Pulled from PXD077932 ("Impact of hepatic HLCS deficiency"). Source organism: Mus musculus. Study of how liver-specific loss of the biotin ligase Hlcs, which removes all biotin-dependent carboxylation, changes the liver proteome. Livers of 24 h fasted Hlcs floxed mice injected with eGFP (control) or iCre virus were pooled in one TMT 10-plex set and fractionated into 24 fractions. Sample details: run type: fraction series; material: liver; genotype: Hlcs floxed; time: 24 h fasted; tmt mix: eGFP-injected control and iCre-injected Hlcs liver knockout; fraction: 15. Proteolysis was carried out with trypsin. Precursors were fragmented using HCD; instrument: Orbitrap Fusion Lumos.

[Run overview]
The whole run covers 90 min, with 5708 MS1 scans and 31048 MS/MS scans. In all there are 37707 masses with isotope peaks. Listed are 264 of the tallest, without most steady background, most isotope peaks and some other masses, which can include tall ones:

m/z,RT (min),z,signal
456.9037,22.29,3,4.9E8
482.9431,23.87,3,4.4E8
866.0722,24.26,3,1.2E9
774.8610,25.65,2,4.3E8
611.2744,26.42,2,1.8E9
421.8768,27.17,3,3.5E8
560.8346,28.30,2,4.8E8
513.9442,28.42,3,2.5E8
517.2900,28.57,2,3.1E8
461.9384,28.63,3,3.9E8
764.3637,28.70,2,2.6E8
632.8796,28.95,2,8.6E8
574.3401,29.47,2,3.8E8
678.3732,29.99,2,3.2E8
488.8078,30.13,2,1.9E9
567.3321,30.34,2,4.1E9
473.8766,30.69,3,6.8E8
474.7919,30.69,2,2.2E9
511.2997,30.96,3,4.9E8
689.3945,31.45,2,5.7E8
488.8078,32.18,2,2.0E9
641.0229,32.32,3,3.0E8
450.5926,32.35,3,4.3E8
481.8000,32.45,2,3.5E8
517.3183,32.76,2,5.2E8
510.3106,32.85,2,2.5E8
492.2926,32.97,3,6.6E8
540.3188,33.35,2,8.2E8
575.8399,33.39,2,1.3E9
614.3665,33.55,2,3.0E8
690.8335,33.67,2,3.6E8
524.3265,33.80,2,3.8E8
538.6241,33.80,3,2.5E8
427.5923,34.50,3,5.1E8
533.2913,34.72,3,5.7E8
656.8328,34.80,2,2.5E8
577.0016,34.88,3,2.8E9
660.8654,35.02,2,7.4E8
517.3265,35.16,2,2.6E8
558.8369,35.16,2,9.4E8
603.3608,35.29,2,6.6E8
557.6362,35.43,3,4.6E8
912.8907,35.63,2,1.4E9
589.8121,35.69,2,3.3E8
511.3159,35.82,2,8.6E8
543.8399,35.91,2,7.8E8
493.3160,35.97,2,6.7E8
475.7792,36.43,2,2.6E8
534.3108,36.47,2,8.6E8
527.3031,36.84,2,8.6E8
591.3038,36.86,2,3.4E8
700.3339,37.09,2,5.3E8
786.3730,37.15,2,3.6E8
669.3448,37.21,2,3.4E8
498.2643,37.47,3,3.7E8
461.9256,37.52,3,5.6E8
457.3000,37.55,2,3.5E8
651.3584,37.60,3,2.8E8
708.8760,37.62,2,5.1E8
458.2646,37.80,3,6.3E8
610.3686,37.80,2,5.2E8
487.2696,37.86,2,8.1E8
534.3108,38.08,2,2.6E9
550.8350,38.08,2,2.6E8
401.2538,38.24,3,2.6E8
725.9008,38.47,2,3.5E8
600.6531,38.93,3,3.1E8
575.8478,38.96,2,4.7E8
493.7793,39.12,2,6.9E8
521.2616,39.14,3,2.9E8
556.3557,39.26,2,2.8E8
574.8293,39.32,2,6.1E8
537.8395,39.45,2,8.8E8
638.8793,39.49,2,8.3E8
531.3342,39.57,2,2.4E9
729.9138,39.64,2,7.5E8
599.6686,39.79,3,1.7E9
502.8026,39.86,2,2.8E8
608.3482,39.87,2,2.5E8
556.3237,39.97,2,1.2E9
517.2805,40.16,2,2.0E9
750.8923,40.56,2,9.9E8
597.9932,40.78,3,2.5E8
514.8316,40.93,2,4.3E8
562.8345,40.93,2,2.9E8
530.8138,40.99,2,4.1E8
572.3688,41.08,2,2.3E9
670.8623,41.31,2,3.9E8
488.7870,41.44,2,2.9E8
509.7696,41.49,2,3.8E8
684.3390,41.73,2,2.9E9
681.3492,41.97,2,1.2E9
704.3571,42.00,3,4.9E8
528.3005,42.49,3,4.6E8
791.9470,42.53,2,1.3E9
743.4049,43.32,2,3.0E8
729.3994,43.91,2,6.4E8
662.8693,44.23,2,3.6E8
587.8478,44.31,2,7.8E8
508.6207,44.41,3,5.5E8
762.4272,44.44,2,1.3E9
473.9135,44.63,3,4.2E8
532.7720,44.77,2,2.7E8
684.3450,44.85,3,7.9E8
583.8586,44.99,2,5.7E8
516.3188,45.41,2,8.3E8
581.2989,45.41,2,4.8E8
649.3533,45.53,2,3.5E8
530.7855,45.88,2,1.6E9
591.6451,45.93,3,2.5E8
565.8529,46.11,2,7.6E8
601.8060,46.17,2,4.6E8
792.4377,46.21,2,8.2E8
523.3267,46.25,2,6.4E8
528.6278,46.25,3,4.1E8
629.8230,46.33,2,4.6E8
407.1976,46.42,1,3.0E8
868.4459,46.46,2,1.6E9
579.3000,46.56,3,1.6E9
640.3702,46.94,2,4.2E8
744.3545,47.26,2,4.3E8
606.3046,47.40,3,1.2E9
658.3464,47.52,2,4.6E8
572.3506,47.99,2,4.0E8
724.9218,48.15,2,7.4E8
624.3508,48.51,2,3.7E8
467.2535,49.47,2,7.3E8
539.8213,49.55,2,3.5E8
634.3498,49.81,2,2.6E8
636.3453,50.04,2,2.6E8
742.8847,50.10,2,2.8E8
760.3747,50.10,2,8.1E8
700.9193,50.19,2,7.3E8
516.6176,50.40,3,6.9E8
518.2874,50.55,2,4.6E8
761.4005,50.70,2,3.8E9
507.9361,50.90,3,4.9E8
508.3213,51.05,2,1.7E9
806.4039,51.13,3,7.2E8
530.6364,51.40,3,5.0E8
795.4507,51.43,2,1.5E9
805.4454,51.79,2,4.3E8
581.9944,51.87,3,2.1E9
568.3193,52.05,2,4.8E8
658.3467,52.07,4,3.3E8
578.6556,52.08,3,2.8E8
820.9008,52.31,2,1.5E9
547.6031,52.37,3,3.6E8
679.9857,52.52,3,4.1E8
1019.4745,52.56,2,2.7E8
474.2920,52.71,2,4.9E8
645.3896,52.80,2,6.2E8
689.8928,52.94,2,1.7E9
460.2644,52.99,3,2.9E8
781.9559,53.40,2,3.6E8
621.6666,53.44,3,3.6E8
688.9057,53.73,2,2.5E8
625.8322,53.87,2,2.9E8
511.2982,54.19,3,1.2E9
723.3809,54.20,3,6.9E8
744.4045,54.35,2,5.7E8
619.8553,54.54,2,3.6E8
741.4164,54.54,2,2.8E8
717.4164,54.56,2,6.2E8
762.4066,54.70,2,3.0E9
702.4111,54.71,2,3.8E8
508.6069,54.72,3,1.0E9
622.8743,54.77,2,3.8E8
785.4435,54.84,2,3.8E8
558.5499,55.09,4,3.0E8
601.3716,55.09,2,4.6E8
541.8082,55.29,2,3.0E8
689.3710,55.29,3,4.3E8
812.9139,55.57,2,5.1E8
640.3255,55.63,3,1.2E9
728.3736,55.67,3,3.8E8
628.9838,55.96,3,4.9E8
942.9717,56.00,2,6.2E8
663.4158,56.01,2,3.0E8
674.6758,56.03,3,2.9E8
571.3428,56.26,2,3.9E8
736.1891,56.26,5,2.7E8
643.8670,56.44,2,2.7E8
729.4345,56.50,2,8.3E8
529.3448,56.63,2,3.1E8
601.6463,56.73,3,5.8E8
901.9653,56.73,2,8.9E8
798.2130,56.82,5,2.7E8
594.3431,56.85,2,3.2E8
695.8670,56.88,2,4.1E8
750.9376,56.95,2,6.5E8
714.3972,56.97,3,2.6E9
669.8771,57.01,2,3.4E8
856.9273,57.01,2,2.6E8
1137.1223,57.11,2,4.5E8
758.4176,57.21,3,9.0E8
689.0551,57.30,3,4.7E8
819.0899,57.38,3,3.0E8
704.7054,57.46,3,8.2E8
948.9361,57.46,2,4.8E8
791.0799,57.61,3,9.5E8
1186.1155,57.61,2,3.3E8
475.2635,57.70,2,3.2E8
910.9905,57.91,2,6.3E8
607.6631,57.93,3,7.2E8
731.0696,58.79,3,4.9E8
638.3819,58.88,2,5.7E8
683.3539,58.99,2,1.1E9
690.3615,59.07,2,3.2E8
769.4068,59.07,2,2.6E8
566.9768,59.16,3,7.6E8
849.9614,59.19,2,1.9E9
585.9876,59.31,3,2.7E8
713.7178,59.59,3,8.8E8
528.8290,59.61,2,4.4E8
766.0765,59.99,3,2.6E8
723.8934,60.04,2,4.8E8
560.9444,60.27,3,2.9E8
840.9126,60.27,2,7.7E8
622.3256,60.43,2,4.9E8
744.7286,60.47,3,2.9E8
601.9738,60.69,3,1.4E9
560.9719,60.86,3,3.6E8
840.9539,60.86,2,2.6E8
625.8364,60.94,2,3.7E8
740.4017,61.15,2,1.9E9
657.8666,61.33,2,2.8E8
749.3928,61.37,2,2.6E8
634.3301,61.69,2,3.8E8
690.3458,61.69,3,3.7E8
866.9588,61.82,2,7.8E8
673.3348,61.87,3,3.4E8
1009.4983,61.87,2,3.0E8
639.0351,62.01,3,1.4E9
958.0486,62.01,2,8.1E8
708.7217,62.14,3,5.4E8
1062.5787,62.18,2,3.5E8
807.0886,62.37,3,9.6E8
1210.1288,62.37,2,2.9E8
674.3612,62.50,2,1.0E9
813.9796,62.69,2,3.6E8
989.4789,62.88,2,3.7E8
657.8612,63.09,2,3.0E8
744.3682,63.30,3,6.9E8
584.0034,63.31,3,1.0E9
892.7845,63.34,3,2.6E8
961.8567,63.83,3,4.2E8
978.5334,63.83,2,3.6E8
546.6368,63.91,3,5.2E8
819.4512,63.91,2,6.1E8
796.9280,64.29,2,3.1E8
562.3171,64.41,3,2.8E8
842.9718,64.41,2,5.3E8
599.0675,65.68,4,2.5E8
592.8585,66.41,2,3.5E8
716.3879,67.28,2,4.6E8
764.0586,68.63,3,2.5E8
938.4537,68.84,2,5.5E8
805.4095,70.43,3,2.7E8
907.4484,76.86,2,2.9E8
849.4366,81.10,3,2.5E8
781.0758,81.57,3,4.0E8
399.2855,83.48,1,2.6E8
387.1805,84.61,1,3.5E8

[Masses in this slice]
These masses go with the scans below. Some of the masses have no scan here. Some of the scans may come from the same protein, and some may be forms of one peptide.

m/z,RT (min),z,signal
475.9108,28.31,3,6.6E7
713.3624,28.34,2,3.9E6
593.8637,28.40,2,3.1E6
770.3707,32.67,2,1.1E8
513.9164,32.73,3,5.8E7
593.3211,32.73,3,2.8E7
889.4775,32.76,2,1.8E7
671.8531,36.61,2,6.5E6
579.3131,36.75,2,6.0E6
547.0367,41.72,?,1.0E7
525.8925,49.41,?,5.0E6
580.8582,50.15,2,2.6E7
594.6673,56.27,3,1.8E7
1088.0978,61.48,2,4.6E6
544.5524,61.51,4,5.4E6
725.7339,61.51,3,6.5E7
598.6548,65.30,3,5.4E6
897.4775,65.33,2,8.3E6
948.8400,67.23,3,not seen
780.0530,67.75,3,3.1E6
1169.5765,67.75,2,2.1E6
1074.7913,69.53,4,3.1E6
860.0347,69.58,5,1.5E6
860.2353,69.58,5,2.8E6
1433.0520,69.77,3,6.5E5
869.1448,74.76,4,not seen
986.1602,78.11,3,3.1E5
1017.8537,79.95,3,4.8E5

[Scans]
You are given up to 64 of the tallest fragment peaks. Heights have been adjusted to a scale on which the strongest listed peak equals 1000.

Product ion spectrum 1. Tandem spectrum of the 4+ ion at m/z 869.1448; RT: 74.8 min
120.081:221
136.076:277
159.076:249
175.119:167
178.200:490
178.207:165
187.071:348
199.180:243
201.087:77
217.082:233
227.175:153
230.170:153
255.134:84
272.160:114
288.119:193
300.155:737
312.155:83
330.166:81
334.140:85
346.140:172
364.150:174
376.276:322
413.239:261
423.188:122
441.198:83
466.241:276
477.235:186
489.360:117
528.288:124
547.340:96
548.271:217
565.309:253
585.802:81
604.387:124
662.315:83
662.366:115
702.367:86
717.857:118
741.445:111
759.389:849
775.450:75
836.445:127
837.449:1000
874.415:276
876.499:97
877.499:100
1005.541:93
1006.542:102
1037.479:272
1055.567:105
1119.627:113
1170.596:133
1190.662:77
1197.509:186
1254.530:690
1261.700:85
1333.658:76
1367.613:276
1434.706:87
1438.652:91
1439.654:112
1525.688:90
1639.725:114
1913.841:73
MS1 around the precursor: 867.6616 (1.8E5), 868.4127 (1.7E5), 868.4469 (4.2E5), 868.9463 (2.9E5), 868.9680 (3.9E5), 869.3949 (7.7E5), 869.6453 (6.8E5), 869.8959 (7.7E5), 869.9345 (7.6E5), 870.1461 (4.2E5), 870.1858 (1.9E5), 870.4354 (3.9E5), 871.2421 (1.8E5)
Peptide: DAILLTDAFDFSDHC[+57.0215]LNSALGC[+57.0215]YDGHVYQR (almost certain, 99%)
From: Peroxisomal acyl-coenzyme A oxidase 2 (Acox2, Q9QXD1)
Marked peaks:
175.119 → y1
466.241 → y3
565.309 → y4
702.367 → y5
759.389 → y6
874.415 → y7
1037.479 → y8
1197.509 → y9
1254.530 → y10
1367.613 → y11
1438.652 → y12
1525.688 → y13
1639.725 → y14
187.071 → b2
300.155 → b3
413.239 → b4
159.076 → a2
272.160 → a3
199.180 → internal IL-CO
217.082 → internal TD
227.175 → internal IL
288.119 → internal TDA
312.155 → internal LTD-H2O
330.166 → internal LTD
334.140 → internal DAF
120.081 → F immonium
136.076 → Y immonium
1439.654 → y12 isotope

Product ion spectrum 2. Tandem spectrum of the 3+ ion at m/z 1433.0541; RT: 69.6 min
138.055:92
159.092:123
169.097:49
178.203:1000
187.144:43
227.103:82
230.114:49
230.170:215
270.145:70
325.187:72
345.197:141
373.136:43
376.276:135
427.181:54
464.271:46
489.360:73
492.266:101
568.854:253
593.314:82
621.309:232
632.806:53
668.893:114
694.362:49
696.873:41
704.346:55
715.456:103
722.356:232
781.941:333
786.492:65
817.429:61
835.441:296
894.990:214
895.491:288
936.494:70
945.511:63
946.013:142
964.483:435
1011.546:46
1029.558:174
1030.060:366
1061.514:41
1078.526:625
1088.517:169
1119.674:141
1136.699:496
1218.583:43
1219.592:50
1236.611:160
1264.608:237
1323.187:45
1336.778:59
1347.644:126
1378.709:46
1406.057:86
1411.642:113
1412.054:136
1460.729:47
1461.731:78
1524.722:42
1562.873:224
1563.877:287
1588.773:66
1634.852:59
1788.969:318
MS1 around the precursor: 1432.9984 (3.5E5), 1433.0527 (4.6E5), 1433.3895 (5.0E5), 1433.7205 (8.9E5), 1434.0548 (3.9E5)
Peptide: [+229.1629]-DFETLENWM[+15.9949]LQTLNEEPATPEPEAEPPRAPELK[+229.1629] selected as M+1 (highly likely, 95%)
From: Thioredoxin domain-containing protein 5 (Txndc5, Q91W90)
Marked peaks:
376.276 → y1
489.360 → y2
715.456 → y4
786.492 → y5
1136.699 → y8
568.854 → y8(2+)
1336.778 → y10
668.893 → y10(2+)
1562.873 → y12
781.941 → y12(2+)
1788.969 → y14
894.990 → y14(2+)
945.511 → y15(2+)
1029.558 → y17(2+)
345.197 → b1
492.266 → b2
621.309 → b3
722.356 → b4
835.441 → b5
964.483 → b6
1078.526 → b7
1264.608 → b8
1411.642 → b9
1524.722 → b10
1119.674 → y8-NH3
704.346 → b4-H2O
817.429 → b5-H2O
1347.644 → b9-CH4SO
1460.729 → b10-CH4SO
464.271 → a2
593.314 → a3
694.362 → a4
936.494 → a6
1236.611 → a8
169.097 → internal PA
227.103 → internal EP
230.114 → internal QT
270.145 → internal PAT
373.136 → internal NEE
427.181 → internal EEPA
159.092 → W immonium
230.170 → whole tag
895.491 → y14(2+) isotope
946.013 → y15(2+) isotope
1030.060 → y17(2+) isotope
1461.731 → b10-CH4SO isotope
1563.877 → y12 isotope

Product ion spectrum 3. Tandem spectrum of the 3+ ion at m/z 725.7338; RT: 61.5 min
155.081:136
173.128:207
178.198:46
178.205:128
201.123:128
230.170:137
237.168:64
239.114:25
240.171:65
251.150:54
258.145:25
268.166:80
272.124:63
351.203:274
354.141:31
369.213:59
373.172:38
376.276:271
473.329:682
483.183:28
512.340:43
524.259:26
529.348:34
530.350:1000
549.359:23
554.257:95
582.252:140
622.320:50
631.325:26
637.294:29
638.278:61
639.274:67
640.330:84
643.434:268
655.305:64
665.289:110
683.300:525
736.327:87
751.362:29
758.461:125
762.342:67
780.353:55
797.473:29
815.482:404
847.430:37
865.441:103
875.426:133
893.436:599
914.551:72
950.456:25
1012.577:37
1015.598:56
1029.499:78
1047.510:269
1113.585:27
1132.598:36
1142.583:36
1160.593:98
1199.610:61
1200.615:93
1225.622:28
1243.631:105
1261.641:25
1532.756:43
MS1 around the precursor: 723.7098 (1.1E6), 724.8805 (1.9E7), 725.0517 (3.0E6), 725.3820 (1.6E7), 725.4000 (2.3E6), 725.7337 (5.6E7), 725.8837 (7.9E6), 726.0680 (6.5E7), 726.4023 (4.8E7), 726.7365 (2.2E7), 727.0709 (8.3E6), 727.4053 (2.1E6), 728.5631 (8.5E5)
Peptide: SLEDHTPLPGITVGDIGPK[+229.1629] (almost certain, 99%)
From: Peroxisomal acyl-coenzyme A oxidase 2 (Acox2, Q9QXD1)
Marked peaks:
376.276 → y1
473.329 → y2
237.168 → y2(2+)
530.350 → y3
643.434 → y4
758.461 → y5
815.482 → y6
914.551 → y7
1015.598 → y8
797.473 → y14(2+)
201.123 → b2
582.252 → b5
683.300 → b6
780.353 → b7
893.436 → b8
1047.510 → b10
524.259 → b10(2+)
1160.593 → b11
1261.641 → b12
631.325 → b12(2+)
1532.756 → b15
512.340 → y3-H2O
665.289 → b6-H2O
762.342 → b7-H2O
875.426 → b8-H2O
1029.499 → b10-H2O
1142.583 → b11-H2O
1243.631 → b12-H2O
622.320 → b12-H2O(2+)
173.128 → a2
554.257 → a5
655.305 → a6
865.441 → a8
1132.598 → a11
155.081 → internal PG
239.114 → internal HT
258.145 → internal TVG
268.166 → internal LPG
272.124 → internal VGD
354.141 → internal DHT
369.213 → internal PGIT
373.172 → internal TVGD
483.183 → internal EDHT
230.170 → whole tag

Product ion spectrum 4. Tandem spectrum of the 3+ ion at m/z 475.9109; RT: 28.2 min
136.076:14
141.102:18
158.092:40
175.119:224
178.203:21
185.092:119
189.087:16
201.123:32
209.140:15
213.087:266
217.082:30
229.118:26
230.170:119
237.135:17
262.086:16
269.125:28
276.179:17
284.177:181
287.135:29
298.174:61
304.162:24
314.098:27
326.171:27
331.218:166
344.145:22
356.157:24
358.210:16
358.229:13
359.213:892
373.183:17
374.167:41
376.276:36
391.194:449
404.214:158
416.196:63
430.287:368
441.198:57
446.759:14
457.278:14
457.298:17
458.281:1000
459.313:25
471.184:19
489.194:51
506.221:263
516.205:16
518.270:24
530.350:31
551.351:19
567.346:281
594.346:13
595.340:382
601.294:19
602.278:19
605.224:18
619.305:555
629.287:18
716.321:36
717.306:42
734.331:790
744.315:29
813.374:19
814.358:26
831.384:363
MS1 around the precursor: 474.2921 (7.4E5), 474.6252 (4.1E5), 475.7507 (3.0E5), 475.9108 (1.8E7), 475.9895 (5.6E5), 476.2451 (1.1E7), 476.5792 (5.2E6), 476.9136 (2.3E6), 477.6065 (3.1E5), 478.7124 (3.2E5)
Peptide: [+229.1629]-EVHPDIDSER (almost certain, 99%)
From: Peroxisomal acyl-coenzyme A oxidase 2 (Acox2, Q9QXD1)
Marked peaks:
175.119 → y1
304.162 → y2
391.194 → y3
506.221 → y4
619.305 → y5
734.331 → y6
831.384 → y7
416.196 → y7(2+)
359.213 → b1
458.281 → b2
595.340 → b3
298.174 → b3(2+)
404.214 → b5(2+)
518.270 → b7(2+)
158.092 → y1-NH3
287.135 → y2-NH3
373.183 → y3-H2O
374.167 → y3-NH3
489.194 → y4-NH3
601.294 → y5-H2O
602.278 → y5-NH3
716.321 → y6-H2O
717.306 → y6-NH3
813.374 → y7-H2O
814.358 → y7-NH3
331.218 → a1
430.287 → a2
567.346 → a3
185.092 → internal PD-CO
189.087 → internal SE-CO
201.123 → internal DI-CO
209.140 → internal VH-CO
213.087 → internal PD
217.082 → internal SE
229.118 → internal DI
237.135 → internal VH
326.171 → internal PDI
344.145 → internal DID
441.198 → internal PDID
230.170 → whole tag

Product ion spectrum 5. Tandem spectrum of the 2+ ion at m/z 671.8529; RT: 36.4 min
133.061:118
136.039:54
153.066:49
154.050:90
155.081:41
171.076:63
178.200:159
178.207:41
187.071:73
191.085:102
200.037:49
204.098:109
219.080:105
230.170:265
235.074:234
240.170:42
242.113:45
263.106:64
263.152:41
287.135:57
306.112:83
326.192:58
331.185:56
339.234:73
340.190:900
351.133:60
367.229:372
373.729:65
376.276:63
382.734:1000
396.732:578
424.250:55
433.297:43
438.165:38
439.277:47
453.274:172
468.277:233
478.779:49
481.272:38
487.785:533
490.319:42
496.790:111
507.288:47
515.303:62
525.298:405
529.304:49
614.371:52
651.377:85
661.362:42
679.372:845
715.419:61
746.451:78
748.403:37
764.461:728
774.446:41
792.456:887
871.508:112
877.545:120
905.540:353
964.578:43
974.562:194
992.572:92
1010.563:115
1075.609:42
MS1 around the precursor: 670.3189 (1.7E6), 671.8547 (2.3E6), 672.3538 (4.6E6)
Peptide: [+229.1629]-HTGPGILSM[+15.9949]AN (more likely than not, 75%); else [+229.1629]-HTGPGLLSM[+15.9949]AN (less likely, 20%)
From: Peptidyl-prolyl cis-trans isomerase A (Ppia, P17742) (or a close relative)
Marked peaks for the leading candidate:
133.061 → y1
204.098 → y2
351.133 → y3
438.165 → y4
367.229 → b1
468.277 → b2
525.298 → b3
679.372 → b5
340.190 → b5(2+)
792.456 → b6
396.732 → b6(2+)
905.540 → b7
453.274 → b7(2+)
992.572 → b8
496.790 → b8(2+)
187.071 → y2-NH3
287.135 → y3-CH4SO
507.288 → b3-H2O
661.362 → b5-H2O
331.185 → b5-H2O(2+)
774.446 → b6-H2O
974.562 → b8-H2O
487.785 → b8-H2O(2+)
1075.609 → b9-CH4SO
339.234 → a1
651.377 → a5
764.461 → a6
877.545 → a7
964.578 → a8
155.081 → internal GP
191.085 → internal M[+15.9949]A-CO
219.080 → internal M[+15.9949]A
235.074 → internal SM[+15.9949]
306.112 → internal SM[+15.9949]A
230.170 → whole tag

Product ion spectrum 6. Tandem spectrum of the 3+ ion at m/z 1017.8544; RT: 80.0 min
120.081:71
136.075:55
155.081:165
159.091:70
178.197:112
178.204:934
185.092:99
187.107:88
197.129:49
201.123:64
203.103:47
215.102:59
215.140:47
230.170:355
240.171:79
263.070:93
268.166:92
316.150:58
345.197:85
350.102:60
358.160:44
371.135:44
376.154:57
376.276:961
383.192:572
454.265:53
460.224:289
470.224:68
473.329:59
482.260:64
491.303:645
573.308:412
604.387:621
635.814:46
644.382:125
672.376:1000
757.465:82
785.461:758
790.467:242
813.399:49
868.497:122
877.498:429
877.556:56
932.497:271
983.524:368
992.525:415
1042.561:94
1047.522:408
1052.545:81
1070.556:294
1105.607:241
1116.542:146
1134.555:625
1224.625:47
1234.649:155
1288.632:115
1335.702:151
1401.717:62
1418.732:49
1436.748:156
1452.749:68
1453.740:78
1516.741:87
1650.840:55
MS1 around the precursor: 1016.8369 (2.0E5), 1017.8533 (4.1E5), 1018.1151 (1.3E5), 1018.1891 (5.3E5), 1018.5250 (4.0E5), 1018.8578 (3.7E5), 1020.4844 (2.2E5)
Peptide: [+229.1629]-DDLVLM[+15.9949]DSPGIDVTTELDSWIDK[+229.1629] (almost certain, 99%)
From: Mitofusin-2 (Mfn2, Q80U63)
Marked peaks:
376.276 → y1
491.303 → y2
604.387 → y3
790.467 → y4
877.498 → y5
992.525 → y6
1105.607 → y7
1234.649 → y8
1335.702 → y9
1436.748 → y10
1650.840 → y12
345.197 → b1
460.224 → b2
573.308 → b3
672.376 → b4
785.461 → b5
932.497 → b6
1047.522 → b7
1134.555 → b8
1288.632 → b10
1401.717 → b11
1516.741 → b12
1418.732 → y10-H2O
868.497 → b6-CH4SO
983.524 → b7-CH4SO
1070.556 → b8-CH4SO
1116.542 → b8-H2O
1224.625 → b10-CH4SO
1452.749 → b12-CH4SO
644.382 → a4
757.465 → a5
155.081 → internal PG
185.092 → internal SP
187.107 → internal DV-CO
201.123 → internal VT
203.103 → internal TT
215.102 → internal DV
263.070 → internal M[+15.9949]D
268.166 → internal PGI
316.150 → internal DVT
350.102 → internal M[+15.9949]DS
358.160 → internal ELD
376.154 → internal LM[+15.9949]D
383.192 → internal PGID
482.260 → internal PGIDV
159.091 → W immonium
230.170 → whole tag
1453.740 → b12-CH4SO isotope

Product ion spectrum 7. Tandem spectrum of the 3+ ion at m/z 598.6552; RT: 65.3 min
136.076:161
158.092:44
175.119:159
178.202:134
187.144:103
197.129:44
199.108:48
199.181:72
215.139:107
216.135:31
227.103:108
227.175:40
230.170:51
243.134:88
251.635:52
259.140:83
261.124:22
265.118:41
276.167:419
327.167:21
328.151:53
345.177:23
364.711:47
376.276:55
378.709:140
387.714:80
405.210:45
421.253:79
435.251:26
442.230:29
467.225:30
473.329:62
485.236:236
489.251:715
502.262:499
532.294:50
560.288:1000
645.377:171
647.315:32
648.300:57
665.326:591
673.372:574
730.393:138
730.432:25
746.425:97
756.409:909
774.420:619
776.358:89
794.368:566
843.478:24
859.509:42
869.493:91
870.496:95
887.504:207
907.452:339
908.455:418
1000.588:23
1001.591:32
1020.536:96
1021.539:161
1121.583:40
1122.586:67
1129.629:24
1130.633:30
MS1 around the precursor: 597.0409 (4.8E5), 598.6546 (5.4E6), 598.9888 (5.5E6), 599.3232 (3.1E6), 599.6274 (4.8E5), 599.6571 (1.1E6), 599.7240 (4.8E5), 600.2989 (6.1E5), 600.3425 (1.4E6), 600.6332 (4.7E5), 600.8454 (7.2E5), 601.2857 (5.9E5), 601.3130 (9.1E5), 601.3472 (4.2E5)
Peptide: [+229.1629]-GSDALTLLEYPETR (almost certain, 99%)
From: CDK5 regulatory subunit-associated protein 3 (Cdk5rap3, Q99LM2)
Marked peaks:
175.119 → y1
276.167 → y2
405.210 → y3
502.262 → y4
251.635 → y4(2+)
665.326 → y5
794.368 → y6
907.452 → y7
1020.536 → y8
1121.583 → y9
489.251 → b3
560.288 → b4
673.372 → b5
774.420 → b6
887.504 → b7
1000.588 → b8
1129.629 → b9
158.092 → y1-NH3
259.140 → y2-NH3
485.236 → y4-NH3
647.315 → y5-H2O
648.300 → y5-NH3
776.358 → y6-H2O
756.409 → b6-H2O
869.493 → b7-H2O
532.294 → a4
645.377 → a5
746.425 → a6
859.509 → a7
187.144 → internal LT-CO
197.129 → internal LT-H2O
199.108 → internal PE-CO
199.181 → internal LL-CO
215.139 → internal LT
227.103 → internal PE
227.175 → internal LL
243.134 → internal LE
261.124 → internal YP
328.151 → internal PET
136.076 → Y immonium
230.170 → whole tag
870.496 → b7-H2O isotope
1130.633 → b9 isotope

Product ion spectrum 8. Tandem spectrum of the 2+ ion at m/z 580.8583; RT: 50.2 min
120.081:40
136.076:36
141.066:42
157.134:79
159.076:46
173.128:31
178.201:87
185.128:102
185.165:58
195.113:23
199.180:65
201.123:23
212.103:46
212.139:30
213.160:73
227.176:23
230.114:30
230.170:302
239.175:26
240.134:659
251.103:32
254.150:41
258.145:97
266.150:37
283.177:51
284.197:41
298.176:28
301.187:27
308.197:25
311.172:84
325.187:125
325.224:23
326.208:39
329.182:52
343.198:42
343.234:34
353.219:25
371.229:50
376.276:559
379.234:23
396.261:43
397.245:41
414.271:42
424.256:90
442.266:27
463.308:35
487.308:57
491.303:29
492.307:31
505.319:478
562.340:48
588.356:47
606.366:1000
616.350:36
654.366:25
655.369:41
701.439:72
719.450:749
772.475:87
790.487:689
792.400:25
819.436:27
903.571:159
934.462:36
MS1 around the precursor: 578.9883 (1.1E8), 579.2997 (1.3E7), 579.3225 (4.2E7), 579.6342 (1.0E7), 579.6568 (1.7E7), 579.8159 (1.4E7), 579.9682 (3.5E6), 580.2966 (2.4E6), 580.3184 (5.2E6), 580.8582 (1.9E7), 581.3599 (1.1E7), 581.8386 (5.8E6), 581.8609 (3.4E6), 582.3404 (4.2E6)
Peptide: GTVLALTEK[+229.1629] (almost certain, 99%)
From: Thioredoxin domain-containing protein 5 (Txndc5, Q91W90)
Marked peaks:
376.276 → y1
505.319 → y2
606.366 → y3
719.450 → y4
790.487 → y5
903.571 → y6
159.076 → b2
258.145 → b3
371.229 → b4
442.266 → b5
487.308 → y2-H2O
588.356 → y3-H2O
701.439 → y4-H2O
772.475 → y5-H2O
141.066 → b2-H2O
240.134 → b3-H2O
353.219 → b4-H2O
424.256 → b5-H2O
343.234 → a4
414.271 → a5
157.134 → internal LA-CO
173.128 → internal TV-CO
185.128 → internal LA
185.165 → internal VL-CO
201.123 → internal TV
213.160 → internal VL
284.197 → internal VLA
230.170 → whole tag

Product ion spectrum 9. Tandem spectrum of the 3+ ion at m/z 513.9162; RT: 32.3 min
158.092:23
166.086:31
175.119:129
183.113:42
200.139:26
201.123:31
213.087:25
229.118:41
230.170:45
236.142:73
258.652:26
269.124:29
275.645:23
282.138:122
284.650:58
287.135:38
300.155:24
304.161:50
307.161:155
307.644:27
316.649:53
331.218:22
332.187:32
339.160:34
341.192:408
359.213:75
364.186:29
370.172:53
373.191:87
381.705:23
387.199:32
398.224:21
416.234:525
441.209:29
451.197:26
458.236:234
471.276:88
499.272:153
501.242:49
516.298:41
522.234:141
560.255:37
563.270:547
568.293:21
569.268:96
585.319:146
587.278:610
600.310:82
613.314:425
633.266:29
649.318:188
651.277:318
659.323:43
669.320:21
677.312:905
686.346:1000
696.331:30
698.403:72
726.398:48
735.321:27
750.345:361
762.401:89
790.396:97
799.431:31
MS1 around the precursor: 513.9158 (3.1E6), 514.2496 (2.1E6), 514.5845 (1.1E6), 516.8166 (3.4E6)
Peptide: [+229.1629]-EGM[+15.9949]NIVEAM[+15.9949]ER (almost certain, 99%)
From: Peptidyl-prolyl cis-trans isomerase A (Ppia, P17742)
Marked peaks:
175.119 → y1
304.161 → y2
451.197 → y3
522.234 → y4
651.277 → y5
750.345 → y6
359.213 → b1
416.234 → b2
563.270 → b3
677.312 → b4
790.396 → b5
158.092 → y1-NH3
287.135 → y2-NH3
387.199 → y3-CH4SO
458.236 → y4-CH4SO
587.278 → y5-CH4SO
633.266 → y5-H2O
686.346 → y6-CH4SO
799.431 → y7-CH4SO
398.224 → b2-H2O
499.272 → b3-CH4SO
613.314 → b4-CH4SO
726.398 → b5-CH4SO
331.218 → a1
649.318 → a4
762.401 → a5
300.155 → internal VEA
230.170 → whole tag

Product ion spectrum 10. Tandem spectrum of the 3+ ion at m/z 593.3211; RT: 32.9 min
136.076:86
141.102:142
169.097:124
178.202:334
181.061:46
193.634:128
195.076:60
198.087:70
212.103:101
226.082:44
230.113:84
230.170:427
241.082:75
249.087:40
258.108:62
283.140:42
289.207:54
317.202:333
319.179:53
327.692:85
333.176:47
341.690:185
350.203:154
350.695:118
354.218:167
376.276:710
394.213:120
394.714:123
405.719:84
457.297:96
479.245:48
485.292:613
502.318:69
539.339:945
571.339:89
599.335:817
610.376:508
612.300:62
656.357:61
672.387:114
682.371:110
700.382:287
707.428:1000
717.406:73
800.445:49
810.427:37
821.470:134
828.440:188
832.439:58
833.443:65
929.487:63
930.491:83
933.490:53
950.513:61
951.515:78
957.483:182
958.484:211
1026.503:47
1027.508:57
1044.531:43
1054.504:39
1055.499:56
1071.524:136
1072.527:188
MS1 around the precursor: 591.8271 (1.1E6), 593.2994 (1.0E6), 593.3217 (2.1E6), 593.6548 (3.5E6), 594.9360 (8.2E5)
Peptide: [+229.1629]-SPANTQENPAYK[+229.1629] (almost certain, 99%)
From: Peroxisomal acyl-coenzyme A oxidase 2 (Acox2, Q9QXD1)
Marked peaks:
376.276 → y1
539.339 → y2
610.376 → y3
707.428 → y4
354.218 → y4(2+)
821.470 → y5
950.513 → y6
317.202 → b1
485.292 → b3
599.335 → b4
700.382 → b5
828.440 → b6
957.483 → b7
1071.524 → b8
933.490 → y6-NH3
682.371 → b5-H2O
810.427 → b6-H2O
1054.504 → b8-NH3
289.207 → a1
457.297 → a3
571.339 → a4
672.387 → a5
800.445 → a6
929.487 → a7
141.102 → internal PA-CO
169.097 → internal PA
212.103 → internal NP
230.113 → internal TQ
258.108 → internal QE
283.140 → internal PAN
136.076 → Y immonium
230.170 → whole tag
958.484 → b7 isotope

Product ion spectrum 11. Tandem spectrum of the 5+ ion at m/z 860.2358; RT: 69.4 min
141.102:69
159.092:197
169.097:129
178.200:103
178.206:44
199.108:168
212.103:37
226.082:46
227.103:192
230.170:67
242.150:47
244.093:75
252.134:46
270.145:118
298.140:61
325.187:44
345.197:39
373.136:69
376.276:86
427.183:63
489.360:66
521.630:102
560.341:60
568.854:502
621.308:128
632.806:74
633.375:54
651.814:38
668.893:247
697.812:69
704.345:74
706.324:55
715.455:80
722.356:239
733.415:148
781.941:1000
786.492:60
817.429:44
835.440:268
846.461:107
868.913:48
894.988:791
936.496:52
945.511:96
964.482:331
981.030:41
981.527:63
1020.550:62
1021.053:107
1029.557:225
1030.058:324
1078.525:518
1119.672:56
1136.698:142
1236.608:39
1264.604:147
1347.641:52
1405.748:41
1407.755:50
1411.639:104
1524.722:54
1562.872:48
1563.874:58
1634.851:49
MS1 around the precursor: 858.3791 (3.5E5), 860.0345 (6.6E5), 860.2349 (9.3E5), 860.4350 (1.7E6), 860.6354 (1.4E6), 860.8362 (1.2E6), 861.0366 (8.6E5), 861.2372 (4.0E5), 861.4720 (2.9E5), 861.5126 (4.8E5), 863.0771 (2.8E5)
Peptide: [+229.1629]-DFETLENWM[+15.9949]LQTLNEEPATPEPEAEPPRAPELK[+229.1629] selected as M+1 (almost certain, 98%)
From: Thioredoxin domain-containing protein 5 (Txndc5, Q91W90)
Marked peaks:
376.276 → y1
489.360 → y2
715.455 → y4
786.492 → y5
1136.698 → y8
568.854 → y8(2+)
633.375 → y9(2+)
668.893 → y10(2+)
733.415 → y11(2+)
1562.872 → y12
781.941 → y12(2+)
521.630 → y12(3+)
846.461 → y13(2+)
894.988 → y14(2+)
945.511 → y15(2+)
981.030 → y16(2+)
1029.557 → y17(2+)
345.197 → b1
621.308 → b3
722.356 → b4
835.440 → b5
964.482 → b6
1078.525 → b7
1264.604 → b8
1411.639 → b9
1524.722 → b10
1119.672 → y8-NH3
560.341 → y8-NH3(2+)
1020.550 → y17-H2O(2+)
1021.053 → y17-NH3(2+)
704.345 → b4-H2O
817.429 → b5-H2O
1347.641 → b9-CH4SO
1236.608 → a8
141.102 → internal PA-CO
169.097 → internal PA
199.108 → internal TP
226.082 → internal EN-H2O
227.103 → internal EP
242.150 → internal LQ
244.093 → internal EN
252.134 → internal PAT-H2O
270.145 → internal PAT
298.140 → internal EPA
373.136 → internal NEE
427.183 → internal EEPA
159.092 → W immonium
230.170 → whole tag
981.527 → y16(2+) isotope
1030.058 → y17(2+) isotope
1563.874 → y12 isotope

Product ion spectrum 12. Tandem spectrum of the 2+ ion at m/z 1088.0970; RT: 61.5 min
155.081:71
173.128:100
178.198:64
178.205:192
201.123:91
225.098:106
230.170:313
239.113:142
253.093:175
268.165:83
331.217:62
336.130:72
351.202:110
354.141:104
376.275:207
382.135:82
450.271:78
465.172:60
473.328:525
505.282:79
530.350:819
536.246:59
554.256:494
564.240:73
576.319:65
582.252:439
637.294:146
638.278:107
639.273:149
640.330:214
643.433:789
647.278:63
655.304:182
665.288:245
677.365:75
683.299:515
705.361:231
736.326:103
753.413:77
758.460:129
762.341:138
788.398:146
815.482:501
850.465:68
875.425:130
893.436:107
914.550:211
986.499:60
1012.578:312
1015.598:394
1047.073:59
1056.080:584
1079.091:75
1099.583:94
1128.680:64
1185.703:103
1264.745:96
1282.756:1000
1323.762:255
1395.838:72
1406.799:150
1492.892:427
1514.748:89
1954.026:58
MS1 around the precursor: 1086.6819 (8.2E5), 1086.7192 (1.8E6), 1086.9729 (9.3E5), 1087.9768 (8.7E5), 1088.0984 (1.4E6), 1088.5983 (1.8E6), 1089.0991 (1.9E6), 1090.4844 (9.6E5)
The same neutral mass as scan 3, in a different charge state and at about the same time. Shared peaks include scan 3's y1, y2, y3, y4, y5, y6, y7 and y8.
Peptide: SLEDHTPLPGITVGDIGPK[+229.1629] (almost certain, 99%)
From: Peroxisomal acyl-coenzyme A oxidase 2 (Acox2, Q9QXD1)
Marked peaks:
376.275 → y1
473.328 → y2
530.350 → y3
643.433 → y4
758.460 → y5
815.482 → y6
914.550 → y7
1015.598 → y8
1128.680 → y9
1185.703 → y10
1282.756 → y11
1395.838 → y12
1492.892 → y13
201.123 → b2
582.252 → b5
683.299 → b6
893.436 → b8
1264.745 → y11-H2O
564.240 → b5-H2O
665.288 → b6-H2O
762.341 → b7-H2O
875.425 → b8-H2O
1514.748 → b15-H2O
173.128 → a2
554.256 → a5
655.304 → a6
1079.091 → precursor-H2O(2+)
155.081 → internal PG
225.098 → internal DH-CO
239.113 → internal HT
253.093 → internal DH
268.165 → internal LPG
336.130 → internal DHT-H2O
354.141 → internal DHT
382.135 → internal EDH
230.170 → whole tag

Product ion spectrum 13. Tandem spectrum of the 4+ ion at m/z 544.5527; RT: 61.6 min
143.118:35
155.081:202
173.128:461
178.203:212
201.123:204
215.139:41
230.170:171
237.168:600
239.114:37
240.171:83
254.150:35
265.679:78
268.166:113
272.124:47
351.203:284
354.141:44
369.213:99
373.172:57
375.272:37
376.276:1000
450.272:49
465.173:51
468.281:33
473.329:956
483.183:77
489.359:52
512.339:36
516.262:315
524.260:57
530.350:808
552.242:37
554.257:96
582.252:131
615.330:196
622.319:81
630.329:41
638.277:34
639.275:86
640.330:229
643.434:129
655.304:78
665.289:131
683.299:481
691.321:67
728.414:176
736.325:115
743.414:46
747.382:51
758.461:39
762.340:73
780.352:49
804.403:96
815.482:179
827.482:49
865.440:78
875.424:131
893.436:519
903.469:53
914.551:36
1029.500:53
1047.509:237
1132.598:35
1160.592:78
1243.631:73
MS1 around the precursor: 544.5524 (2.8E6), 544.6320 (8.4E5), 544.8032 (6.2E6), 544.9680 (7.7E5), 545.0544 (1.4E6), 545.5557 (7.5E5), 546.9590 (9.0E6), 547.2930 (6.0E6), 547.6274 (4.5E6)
Same neutral mass as scan 3, at another charge and at about the same time. Shared peaks include that scan's y1, y2, y2(2+), y3, y4, y5, y6 and y7.
Peptide: SLEDHTPLPGITVGDIGPK[+229.1629] (almost certain, 99%)
From: Peroxisomal acyl-coenzyme A oxidase 2 (Acox2, Q9QXD1)
Marked peaks:
376.276 → y1
473.329 → y2
237.168 → y2(2+)
530.350 → y3
265.679 → y3(2+)
643.434 → y4
758.461 → y5
815.482 → y6
914.551 → y7
201.123 → b2
582.252 → b5
683.299 → b6
780.352 → b7
893.436 → b8
1047.509 → b10
524.260 → b10(2+)
1160.592 → b11
512.339 → y3-H2O
665.289 → b6-H2O
762.340 → b7-H2O
875.424 → b8-H2O
1029.500 → b10-H2O
1243.631 → b12-H2O
622.319 → b12-H2O(2+)
173.128 → a2
554.257 → a5
655.304 → a6
865.440 → a8
1132.598 → a11
155.081 → internal PG
215.139 → internal IT
239.114 → internal HT
268.166 → internal LPG
272.124 → internal VGD
354.141 → internal DHT
369.213 → internal PGIT
373.172 → internal TVGD
468.281 → internal PGITV
483.183 → internal EDHT
230.170 → whole tag

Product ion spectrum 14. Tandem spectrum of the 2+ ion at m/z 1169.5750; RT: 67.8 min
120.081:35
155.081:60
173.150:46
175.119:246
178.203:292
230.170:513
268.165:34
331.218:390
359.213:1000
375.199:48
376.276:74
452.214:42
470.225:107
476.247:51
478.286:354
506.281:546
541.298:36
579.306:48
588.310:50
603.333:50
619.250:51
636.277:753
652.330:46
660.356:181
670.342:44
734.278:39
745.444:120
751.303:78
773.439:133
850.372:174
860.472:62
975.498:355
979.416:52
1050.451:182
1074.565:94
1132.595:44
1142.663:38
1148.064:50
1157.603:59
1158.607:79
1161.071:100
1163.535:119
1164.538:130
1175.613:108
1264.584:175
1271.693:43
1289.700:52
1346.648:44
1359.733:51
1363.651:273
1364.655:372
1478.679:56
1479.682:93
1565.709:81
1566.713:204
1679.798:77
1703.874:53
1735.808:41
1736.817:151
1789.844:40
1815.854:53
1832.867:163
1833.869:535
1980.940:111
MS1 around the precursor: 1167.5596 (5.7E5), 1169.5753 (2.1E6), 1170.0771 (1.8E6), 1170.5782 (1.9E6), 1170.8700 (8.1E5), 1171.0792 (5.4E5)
Peptide: [+229.1629]-EFPGLSDVTIAEVDC[+57.0215]TAER (almost certain, 99%)
From: Thioredoxin domain-containing protein 5 (Txndc5, Q91W90)
Marked peaks:
175.119 → y1
375.199 → y3
476.247 → y4
636.277 → y5
751.303 → y6
850.372 → y7
979.416 → y8
1050.451 → y9
1163.535 → y10
1264.584 → y11
1363.651 → y12
1478.679 → y13
1565.709 → y14
1735.808 → y16
1832.867 → y17
359.213 → b1
506.281 → b2
603.333 → b3
660.356 → b4
773.439 → b5
860.472 → b6
975.498 → b7
1074.565 → b8
1175.613 → b9
1359.733 → b11
619.250 → y5-NH3
734.278 → y6-NH3
1815.854 → y17-NH3
1157.603 → b9-H2O
331.218 → a1
478.286 → a2
745.444 → a5
1161.071 → precursor-NH3(2+)
155.081 → internal PG
268.165 → internal PGL
470.225 → internal PGLSD
120.081 → F immonium
230.170 → whole tag
1158.607 → b9-H2O isotope
1164.538 → y10 isotope
1364.655 → y12 isotope
1479.682 → y13 isotope

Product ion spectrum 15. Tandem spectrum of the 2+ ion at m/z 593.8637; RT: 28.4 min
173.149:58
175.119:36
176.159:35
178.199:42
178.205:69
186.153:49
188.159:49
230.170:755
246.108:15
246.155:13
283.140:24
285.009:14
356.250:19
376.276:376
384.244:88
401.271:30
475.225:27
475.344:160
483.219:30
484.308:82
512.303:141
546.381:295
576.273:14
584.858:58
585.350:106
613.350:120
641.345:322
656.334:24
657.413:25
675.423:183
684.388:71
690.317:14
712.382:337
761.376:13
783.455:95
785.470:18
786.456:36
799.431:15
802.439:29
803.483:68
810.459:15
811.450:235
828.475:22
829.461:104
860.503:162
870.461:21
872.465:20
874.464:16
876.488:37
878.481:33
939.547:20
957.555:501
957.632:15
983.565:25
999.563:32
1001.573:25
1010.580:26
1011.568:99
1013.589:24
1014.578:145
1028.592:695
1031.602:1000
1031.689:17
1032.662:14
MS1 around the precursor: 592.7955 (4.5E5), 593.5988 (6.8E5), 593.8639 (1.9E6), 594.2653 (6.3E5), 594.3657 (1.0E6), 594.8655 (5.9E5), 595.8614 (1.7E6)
Peptide: [+229.1629]-PGQEAVK[+229.1629] (almost certain, 99%)
From: Thioredoxin domain-containing protein 5 (Txndc5, Q91W90)
Marked peaks:
376.276 → y1
475.344 → y2
546.381 → y3
675.423 → y4
803.483 → y5
860.503 → y6
384.244 → b2
512.303 → b3
641.345 → b4
712.382 → b5
811.450 → b6
657.413 → y4-H2O
785.470 → y5-H2O
786.456 → y5-NH3
356.250 → a2
484.308 → a3
613.350 → a4
684.388 → a5
783.455 → a6
584.858 → precursor-H2O(2+)
585.350 → precursor-NH3(2+)
230.170 → whole tag

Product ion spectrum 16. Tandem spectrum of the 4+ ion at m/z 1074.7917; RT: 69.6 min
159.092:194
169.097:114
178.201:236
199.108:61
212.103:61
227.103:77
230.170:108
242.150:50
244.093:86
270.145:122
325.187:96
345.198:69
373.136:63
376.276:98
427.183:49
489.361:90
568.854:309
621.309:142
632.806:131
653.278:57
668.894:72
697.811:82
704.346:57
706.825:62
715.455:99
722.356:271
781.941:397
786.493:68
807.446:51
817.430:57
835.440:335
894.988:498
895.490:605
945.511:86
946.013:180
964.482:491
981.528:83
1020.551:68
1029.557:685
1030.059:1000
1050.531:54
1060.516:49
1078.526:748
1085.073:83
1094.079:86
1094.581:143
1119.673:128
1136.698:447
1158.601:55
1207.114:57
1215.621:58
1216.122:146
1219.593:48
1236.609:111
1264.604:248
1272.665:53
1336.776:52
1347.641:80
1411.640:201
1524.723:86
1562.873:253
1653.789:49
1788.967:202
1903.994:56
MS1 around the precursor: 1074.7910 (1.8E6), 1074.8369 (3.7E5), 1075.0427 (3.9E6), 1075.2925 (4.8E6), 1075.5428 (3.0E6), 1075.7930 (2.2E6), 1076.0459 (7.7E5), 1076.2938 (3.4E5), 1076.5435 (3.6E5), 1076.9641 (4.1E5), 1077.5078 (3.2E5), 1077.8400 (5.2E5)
Peptide: [+229.1629]-DFETLENWM[+15.9949]LQTLNEEPATPEPEAEPPRAPELK[+229.1629] (almost certain, 99%)
From: Thioredoxin domain-containing protein 5 (Txndc5, Q91W90)
Marked peaks:
376.276 → y1
489.361 → y2
715.455 → y4
786.493 → y5
1136.698 → y8
568.854 → y8(2+)
1336.776 → y10
668.894 → y10(2+)
1562.873 → y12
781.941 → y12(2+)
1788.967 → y14
894.988 → y14(2+)
945.511 → y15(2+)
1029.557 → y17(2+)
1094.079 → y18(2+)
1158.601 → y19(2+)
1215.621 → y20(2+)
345.198 → b1
621.309 → b3
722.356 → b4
835.440 → b5
964.482 → b6
1078.526 → b7
1264.604 → b8
1411.640 → b9
1524.723 → b10
1119.673 → y8-NH3
1020.551 → y17-H2O(2+)
1085.073 → y18-H2O(2+)
1207.114 → y20-NH3(2+)
704.346 → b4-H2O
817.430 → b5-H2O
1060.516 → b7-H2O
1347.641 → b9-CH4SO
807.446 → a5
1050.531 → a7
1236.609 → a8
169.097 → internal PA
199.108 → internal TP
227.103 → internal EP
242.150 → internal LQ
244.093 → internal EN
270.145 → internal PAT
373.136 → internal NEE
427.183 → internal EEPA
653.278 → internal PEPEAE
159.092 → W immonium
230.170 → whole tag
895.490 → y14(2+) isotope
946.013 → y15(2+) isotope
1030.059 → y17(2+) isotope
1094.581 → y18(2+) isotope
1216.122 → y20(2+) isotope

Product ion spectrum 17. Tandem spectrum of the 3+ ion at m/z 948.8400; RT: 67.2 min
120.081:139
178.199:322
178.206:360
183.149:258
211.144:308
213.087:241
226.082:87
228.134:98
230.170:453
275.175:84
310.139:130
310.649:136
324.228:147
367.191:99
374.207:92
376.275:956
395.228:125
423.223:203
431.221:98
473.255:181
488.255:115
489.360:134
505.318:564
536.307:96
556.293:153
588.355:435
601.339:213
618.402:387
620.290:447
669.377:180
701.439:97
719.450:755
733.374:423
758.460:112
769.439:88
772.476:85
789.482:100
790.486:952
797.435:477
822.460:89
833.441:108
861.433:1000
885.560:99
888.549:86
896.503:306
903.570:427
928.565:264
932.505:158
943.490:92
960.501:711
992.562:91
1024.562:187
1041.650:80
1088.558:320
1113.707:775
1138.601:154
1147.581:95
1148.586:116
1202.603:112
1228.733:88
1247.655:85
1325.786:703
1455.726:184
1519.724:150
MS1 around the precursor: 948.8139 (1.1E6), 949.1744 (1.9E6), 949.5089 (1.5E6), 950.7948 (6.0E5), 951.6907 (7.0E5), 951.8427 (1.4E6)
Peptide: [+229.1629]-DQM[+15.9949]LQVQNSTEPDPLLATLEK[+229.1629] (almost certain, 99%)
From: Serine/threonine-protein phosphatase 6 regulatory subunit 3 (Ppp6r3, Q922D4)
Marked peaks:
376.275 → y1
505.318 → y2
618.402 → y3
719.450 → y4
790.486 → y5
903.570 → y6
1113.707 → y8
1228.733 → y9
1325.786 → y10
473.255 → b2
620.290 → b3
733.374 → b4
861.433 → b5
960.501 → b6
1088.558 → b7
1202.603 → b8
1519.724 → b11
701.439 → y4-H2O
772.476 → y5-H2O
885.560 → y6-H2O
769.439 → y12-H2O(2+)
556.293 → b3-CH4SO
669.377 → b4-CH4SO
797.435 → b5-CH4SO
896.503 → b6-CH4SO
1024.562 → b7-CH4SO
1138.601 → b8-CH4SO
1455.726 → b11-CH4SO
833.441 → a5
932.505 → a6
183.149 → internal PL-CO
211.144 → internal PL
213.087 → internal PD
228.134 → internal QV
310.139 → internal PDP
324.228 → internal PLL
423.223 → internal PDPL
488.255 → internal M[+15.9949]LQV
536.307 → internal PDPLL
230.170 → whole tag

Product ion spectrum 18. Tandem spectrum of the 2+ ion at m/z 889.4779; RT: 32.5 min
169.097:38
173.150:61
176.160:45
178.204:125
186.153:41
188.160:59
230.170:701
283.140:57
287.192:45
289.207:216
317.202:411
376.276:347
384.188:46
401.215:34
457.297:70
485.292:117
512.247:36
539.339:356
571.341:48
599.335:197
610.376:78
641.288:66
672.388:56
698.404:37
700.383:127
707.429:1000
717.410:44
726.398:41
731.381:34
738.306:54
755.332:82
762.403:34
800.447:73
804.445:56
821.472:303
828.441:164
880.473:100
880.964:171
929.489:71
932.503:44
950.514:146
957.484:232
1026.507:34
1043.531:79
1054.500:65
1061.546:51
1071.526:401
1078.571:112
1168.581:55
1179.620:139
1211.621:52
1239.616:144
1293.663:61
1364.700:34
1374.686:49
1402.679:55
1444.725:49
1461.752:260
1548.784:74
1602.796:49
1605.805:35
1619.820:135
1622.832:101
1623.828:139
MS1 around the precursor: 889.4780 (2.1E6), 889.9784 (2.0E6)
Same neutral mass as scan 10, in a different charge state and at about the same time. The peaks in common include that scan's b7, b8, y1, y2, y3, y4, y5 and y6.
Peptide: [+229.1629]-SPANTQENPAYK[+229.1629] (almost certain, 99%)
From: Peroxisomal acyl-coenzyme A oxidase 2 (Acox2, Q9QXD1)
Marked peaks:
376.276 → y1
539.339 → y2
610.376 → y3
707.429 → y4
821.472 → y5
950.514 → y6
1078.571 → y7
1179.620 → y8
1293.663 → y9
1364.700 → y10
1461.752 → y11
731.381 → y11(2+)
317.202 → b1
485.292 → b3
599.335 → b4
700.383 → b5
828.441 → b6
957.484 → b7
1071.526 → b8
1168.581 → b9
1239.616 → b10
1402.679 → b11
804.445 → y5-NH3
932.503 → y6-H2O
1061.546 → y7-NH3
1444.725 → y11-NH3
1054.500 → b8-NH3
289.207 → a1
457.297 → a3
571.341 → a4
672.388 → a5
800.447 → a6
929.489 → a7
1043.531 → a8
1211.621 → a10
1374.686 → a11
880.473 → precursor-H2O(2+)
880.964 → precursor-NH3(2+)
169.097 → internal PA
283.140 → internal PAN
384.188 → internal PANT
512.247 → internal PANTQ
641.288 → internal PANTQE
230.170 → whole tag

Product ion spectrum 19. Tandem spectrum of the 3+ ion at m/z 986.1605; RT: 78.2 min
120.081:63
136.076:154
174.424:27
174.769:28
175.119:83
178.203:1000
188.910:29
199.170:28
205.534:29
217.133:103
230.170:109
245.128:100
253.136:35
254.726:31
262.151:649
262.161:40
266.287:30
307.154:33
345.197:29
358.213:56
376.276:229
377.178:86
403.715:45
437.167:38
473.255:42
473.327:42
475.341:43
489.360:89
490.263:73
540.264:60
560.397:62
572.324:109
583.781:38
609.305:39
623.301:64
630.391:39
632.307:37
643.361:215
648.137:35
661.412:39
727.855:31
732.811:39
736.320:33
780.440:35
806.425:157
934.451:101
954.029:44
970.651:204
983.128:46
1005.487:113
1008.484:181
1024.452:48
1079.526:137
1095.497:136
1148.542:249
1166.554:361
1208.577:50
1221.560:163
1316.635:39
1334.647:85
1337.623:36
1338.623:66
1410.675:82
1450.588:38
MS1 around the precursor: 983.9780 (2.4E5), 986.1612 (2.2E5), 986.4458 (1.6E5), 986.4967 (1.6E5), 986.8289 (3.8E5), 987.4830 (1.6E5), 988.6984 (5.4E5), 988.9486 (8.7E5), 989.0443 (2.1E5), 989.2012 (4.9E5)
Peptide: not identified

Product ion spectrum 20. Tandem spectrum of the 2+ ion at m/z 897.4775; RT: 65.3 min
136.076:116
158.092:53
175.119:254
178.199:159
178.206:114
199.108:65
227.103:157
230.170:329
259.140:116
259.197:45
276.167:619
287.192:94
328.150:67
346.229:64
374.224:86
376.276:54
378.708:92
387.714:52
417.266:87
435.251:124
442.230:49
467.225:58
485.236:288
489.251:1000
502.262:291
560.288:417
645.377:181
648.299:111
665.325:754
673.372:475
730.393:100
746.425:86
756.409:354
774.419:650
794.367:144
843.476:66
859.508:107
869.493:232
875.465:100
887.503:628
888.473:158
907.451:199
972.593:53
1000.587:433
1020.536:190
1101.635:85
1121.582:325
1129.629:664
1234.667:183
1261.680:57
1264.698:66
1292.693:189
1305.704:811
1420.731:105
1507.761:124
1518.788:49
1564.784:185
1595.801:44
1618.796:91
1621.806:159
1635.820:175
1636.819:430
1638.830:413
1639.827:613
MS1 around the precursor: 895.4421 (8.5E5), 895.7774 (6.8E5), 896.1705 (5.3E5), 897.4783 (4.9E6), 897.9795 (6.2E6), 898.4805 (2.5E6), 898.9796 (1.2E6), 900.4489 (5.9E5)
Same neutral mass as scan 7, at another charge and at about the same time. Shared peaks include that scan's y1, y2, y4, y5, y6, y7, y8 and y9.
Peptide: [+229.1629]-GSDALTLLEYPETR (almost certain, 99%)
From: CDK5 regulatory subunit-associated protein 3 (Cdk5rap3, Q99LM2)
Marked peaks:
175.119 → y1
276.167 → y2
502.262 → y4
665.325 → y5
794.367 → y6
907.451 → y7
1020.536 → y8
1121.582 → y9
1234.667 → y10
1305.704 → y11
1420.731 → y12
1507.761 → y13
287.192 → b1
374.224 → b2
489.251 → b3
560.288 → b4
673.372 → b5
774.419 → b6
887.503 → b7
1000.587 → b8
1129.629 → b9
1292.693 → b10
1518.788 → b12
158.092 → y1-NH3
259.140 → y2-NH3
485.236 → y4-NH3
648.299 → y5-NH3
756.409 → b6-H2O
869.493 → b7-H2O
259.197 → a1
346.229 → a2
645.377 → a5
746.425 → a6
859.508 → a7
972.593 → a8
1101.635 → a9
1264.698 → a10
888.473 → precursor-H2O(2+)
199.108 → internal PE-CO
227.103 → internal PE
328.150 → internal PET
136.076 → Y immonium
230.170 → whole tag

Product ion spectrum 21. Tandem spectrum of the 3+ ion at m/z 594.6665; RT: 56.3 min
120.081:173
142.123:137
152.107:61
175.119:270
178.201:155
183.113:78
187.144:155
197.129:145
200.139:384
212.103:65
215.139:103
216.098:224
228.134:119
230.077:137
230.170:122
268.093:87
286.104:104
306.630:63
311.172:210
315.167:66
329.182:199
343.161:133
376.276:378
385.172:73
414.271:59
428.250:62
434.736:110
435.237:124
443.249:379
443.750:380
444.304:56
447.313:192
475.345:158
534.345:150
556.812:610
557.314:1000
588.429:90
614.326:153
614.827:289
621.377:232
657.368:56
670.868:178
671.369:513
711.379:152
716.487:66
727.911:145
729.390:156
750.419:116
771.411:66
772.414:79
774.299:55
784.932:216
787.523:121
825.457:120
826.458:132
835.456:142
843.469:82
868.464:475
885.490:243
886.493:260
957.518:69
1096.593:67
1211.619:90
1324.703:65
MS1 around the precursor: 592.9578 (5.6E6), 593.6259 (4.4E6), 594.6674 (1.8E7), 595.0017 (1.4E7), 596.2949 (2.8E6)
Peptide: LTNILDGGIPNTELRR (almost certain, 99%)
From: Peroxisomal acyl-coenzyme A oxidase 2 (Acox2, Q9QXD1)
Marked peaks:
175.119 → y1
444.304 → y3
885.490 → y7
443.249 → y7(2+)
556.812 → y10(2+)
614.326 → y11(2+)
670.868 → y12(2+)
215.139 → b2
329.182 → b3
657.368 → y5-NH3
771.411 → y6-NH3
868.464 → y7-NH3
434.736 → y7-NH3(2+)
197.129 → b2-H2O
311.172 → b3-H2O
187.144 → a2
228.134 → internal GGI
230.077 → internal DGG
343.161 → internal LDGG
711.379 → internal PNTELR
443.750 → y7(2+) isotope
886.493 → y7 isotope

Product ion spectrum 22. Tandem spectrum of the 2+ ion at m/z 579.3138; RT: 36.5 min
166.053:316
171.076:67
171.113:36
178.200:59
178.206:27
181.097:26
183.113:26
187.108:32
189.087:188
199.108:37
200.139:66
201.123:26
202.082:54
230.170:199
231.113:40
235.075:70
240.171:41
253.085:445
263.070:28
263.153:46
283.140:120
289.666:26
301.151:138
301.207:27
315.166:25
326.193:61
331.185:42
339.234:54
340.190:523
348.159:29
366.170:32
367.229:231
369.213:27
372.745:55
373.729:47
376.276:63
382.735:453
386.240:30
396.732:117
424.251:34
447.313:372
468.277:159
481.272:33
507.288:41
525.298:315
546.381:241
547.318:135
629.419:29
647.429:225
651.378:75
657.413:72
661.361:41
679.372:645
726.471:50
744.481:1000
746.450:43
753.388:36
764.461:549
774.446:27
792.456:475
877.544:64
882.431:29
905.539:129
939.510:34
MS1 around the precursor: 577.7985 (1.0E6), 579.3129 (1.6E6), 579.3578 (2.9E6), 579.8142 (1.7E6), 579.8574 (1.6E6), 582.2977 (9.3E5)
Peptide: [+229.1629]-HTGPGILSM[+15.9949] (more likely than not, 75%); else [+229.1629]-HTGPGLLSM[+15.9949] (less likely, 20%)
From: Peptidyl-prolyl cis-trans isomerase A (Ppia, P17742) (or a close relative)
Marked peaks for the leading candidate:
166.053 → y1
253.085 → y2
366.170 → y3
367.229 → b1
468.277 → b2
525.298 → b3
679.372 → b5
340.190 → b5(2+)
792.456 → b6
396.732 → b6(2+)
905.539 → b7
189.087 → y2-CH4SO
235.075 → y2-H2O
348.159 → y3-H2O
507.288 → b3-H2O
661.361 → b5-H2O
331.185 → b5-H2O(2+)
774.446 → b6-H2O
339.234 → a1
651.378 → a5
764.461 → a6
877.544 → a7
171.113 → internal GI
183.113 → internal LS-H2O
201.123 → internal LS
230.170 → whole tag

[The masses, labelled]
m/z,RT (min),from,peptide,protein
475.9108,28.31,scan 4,[+229.1629]-EVHPDIDSER,Acox2
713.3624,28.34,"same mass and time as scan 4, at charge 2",[+229.1629]-EVHPDIDSER,Acox2
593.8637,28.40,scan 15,[+229.1629]-PGQEAVK[+229.1629],Txndc5
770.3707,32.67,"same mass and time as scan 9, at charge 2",[+229.1629]-EGM[+15.9949]NIVEAM[+15.9949]ER,Ppia
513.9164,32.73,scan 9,[+229.1629]-EGM[+15.9949]NIVEAM[+15.9949]ER,Ppia
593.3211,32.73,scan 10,[+229.1629]-SPANTQENPAYK[+229.1629],Acox2
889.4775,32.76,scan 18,[+229.1629]-SPANTQENPAYK[+229.1629],Acox2
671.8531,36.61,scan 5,[+229.1629]-HTGPGILSM[+15.9949]AN (I or L uncertain),Ppia (or a close relative)
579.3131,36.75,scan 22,[+229.1629]-HTGPGILSM[+15.9949] (I or L uncertain),Ppia (or a close relative)
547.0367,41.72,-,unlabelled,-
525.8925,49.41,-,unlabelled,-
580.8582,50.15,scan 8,GTVLALTEK[+229.1629],Txndc5
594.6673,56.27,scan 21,LTNILDGGIPNTELRR,Acox2
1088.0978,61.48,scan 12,SLEDHTPLPGITVGDIGPK[+229.1629],Acox2
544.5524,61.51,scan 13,SLEDHTPLPGITVGDIGPK[+229.1629],Acox2
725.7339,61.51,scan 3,SLEDHTPLPGITVGDIGPK[+229.1629],Acox2
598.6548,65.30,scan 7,[+229.1629]-GSDALTLLEYPETR,Cdk5rap3
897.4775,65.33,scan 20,[+229.1629]-GSDALTLLEYPETR,Cdk5rap3
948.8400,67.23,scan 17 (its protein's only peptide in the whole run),[+229.1629]-DQM[+15.9949]LQVQNSTEPDPLLATLEK[+229.1629],Ppp6r3 (rests on one peptide)
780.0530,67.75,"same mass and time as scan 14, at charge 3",[+229.1629]-EFPGLSDVTIAEVDC[+57.0215]TAER,Txndc5
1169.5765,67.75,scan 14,[+229.1629]-EFPGLSDVTIAEVDC[+57.0215]TAER,Txndc5
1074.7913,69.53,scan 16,[+229.1629]-DFETLENWM[+15.9949]LQTLNEEPATPEPEAEPPRAPELK[+229.1629],Txndc5
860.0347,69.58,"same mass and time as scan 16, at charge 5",[+229.1629]-DFETLENWM[+15.9949]LQTLNEEPATPEPEAEPPRAPELK[+229.1629],Txndc5
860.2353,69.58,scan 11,[+229.1629]-DFETLENWM[+15.9949]LQTLNEEPATPEPEAEPPRAPELK[+229.1629] selected as M+1,Txndc5
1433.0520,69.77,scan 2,[+229.1629]-DFETLENWM[+15.9949]LQTLNEEPATPEPEAEPPRAPELK[+229.1629] selected as M+1,Txndc5
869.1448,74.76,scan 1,DAILLTDAFDFSDHC[+57.0215]LNSALGC[+57.0215]YDGHVYQR,Acox2
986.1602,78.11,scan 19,unlabelled,-
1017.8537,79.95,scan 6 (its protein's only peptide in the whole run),[+229.1629]-DDLVLM[+15.9949]DSPGIDVTTELDSWIDK[+229.1629],Mfn2 (rests on one peptide)

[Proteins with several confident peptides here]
- Scans 1, 3, 4, 10, 12, 13, 18 and 21: 5 peptides of Peroxisomal acyl-coenzyme A oxidase 2 (Acox2, Q9QXD1). These scans cover residues 17-26, 36-51, 226-244, 619-648 and 656-667 of its 681 residues.
- Scans 2, 8, 11, 14, 15 and 16: 4 peptides of Thioredoxin domain-containing protein 5 (Txndc5, Q91W90). These scans cover residues 130-136, 142-174, 307-315 and 352-370 of its 417 residues.
- Scans 5, 9 and 22: 3 peptides of Peptidyl-prolyl cis-trans isomerase A (Ppia, P17742). These scans cover residues 92-102 and 134-144 of its 164 residues. 2 of the peptides could also come from a close relative.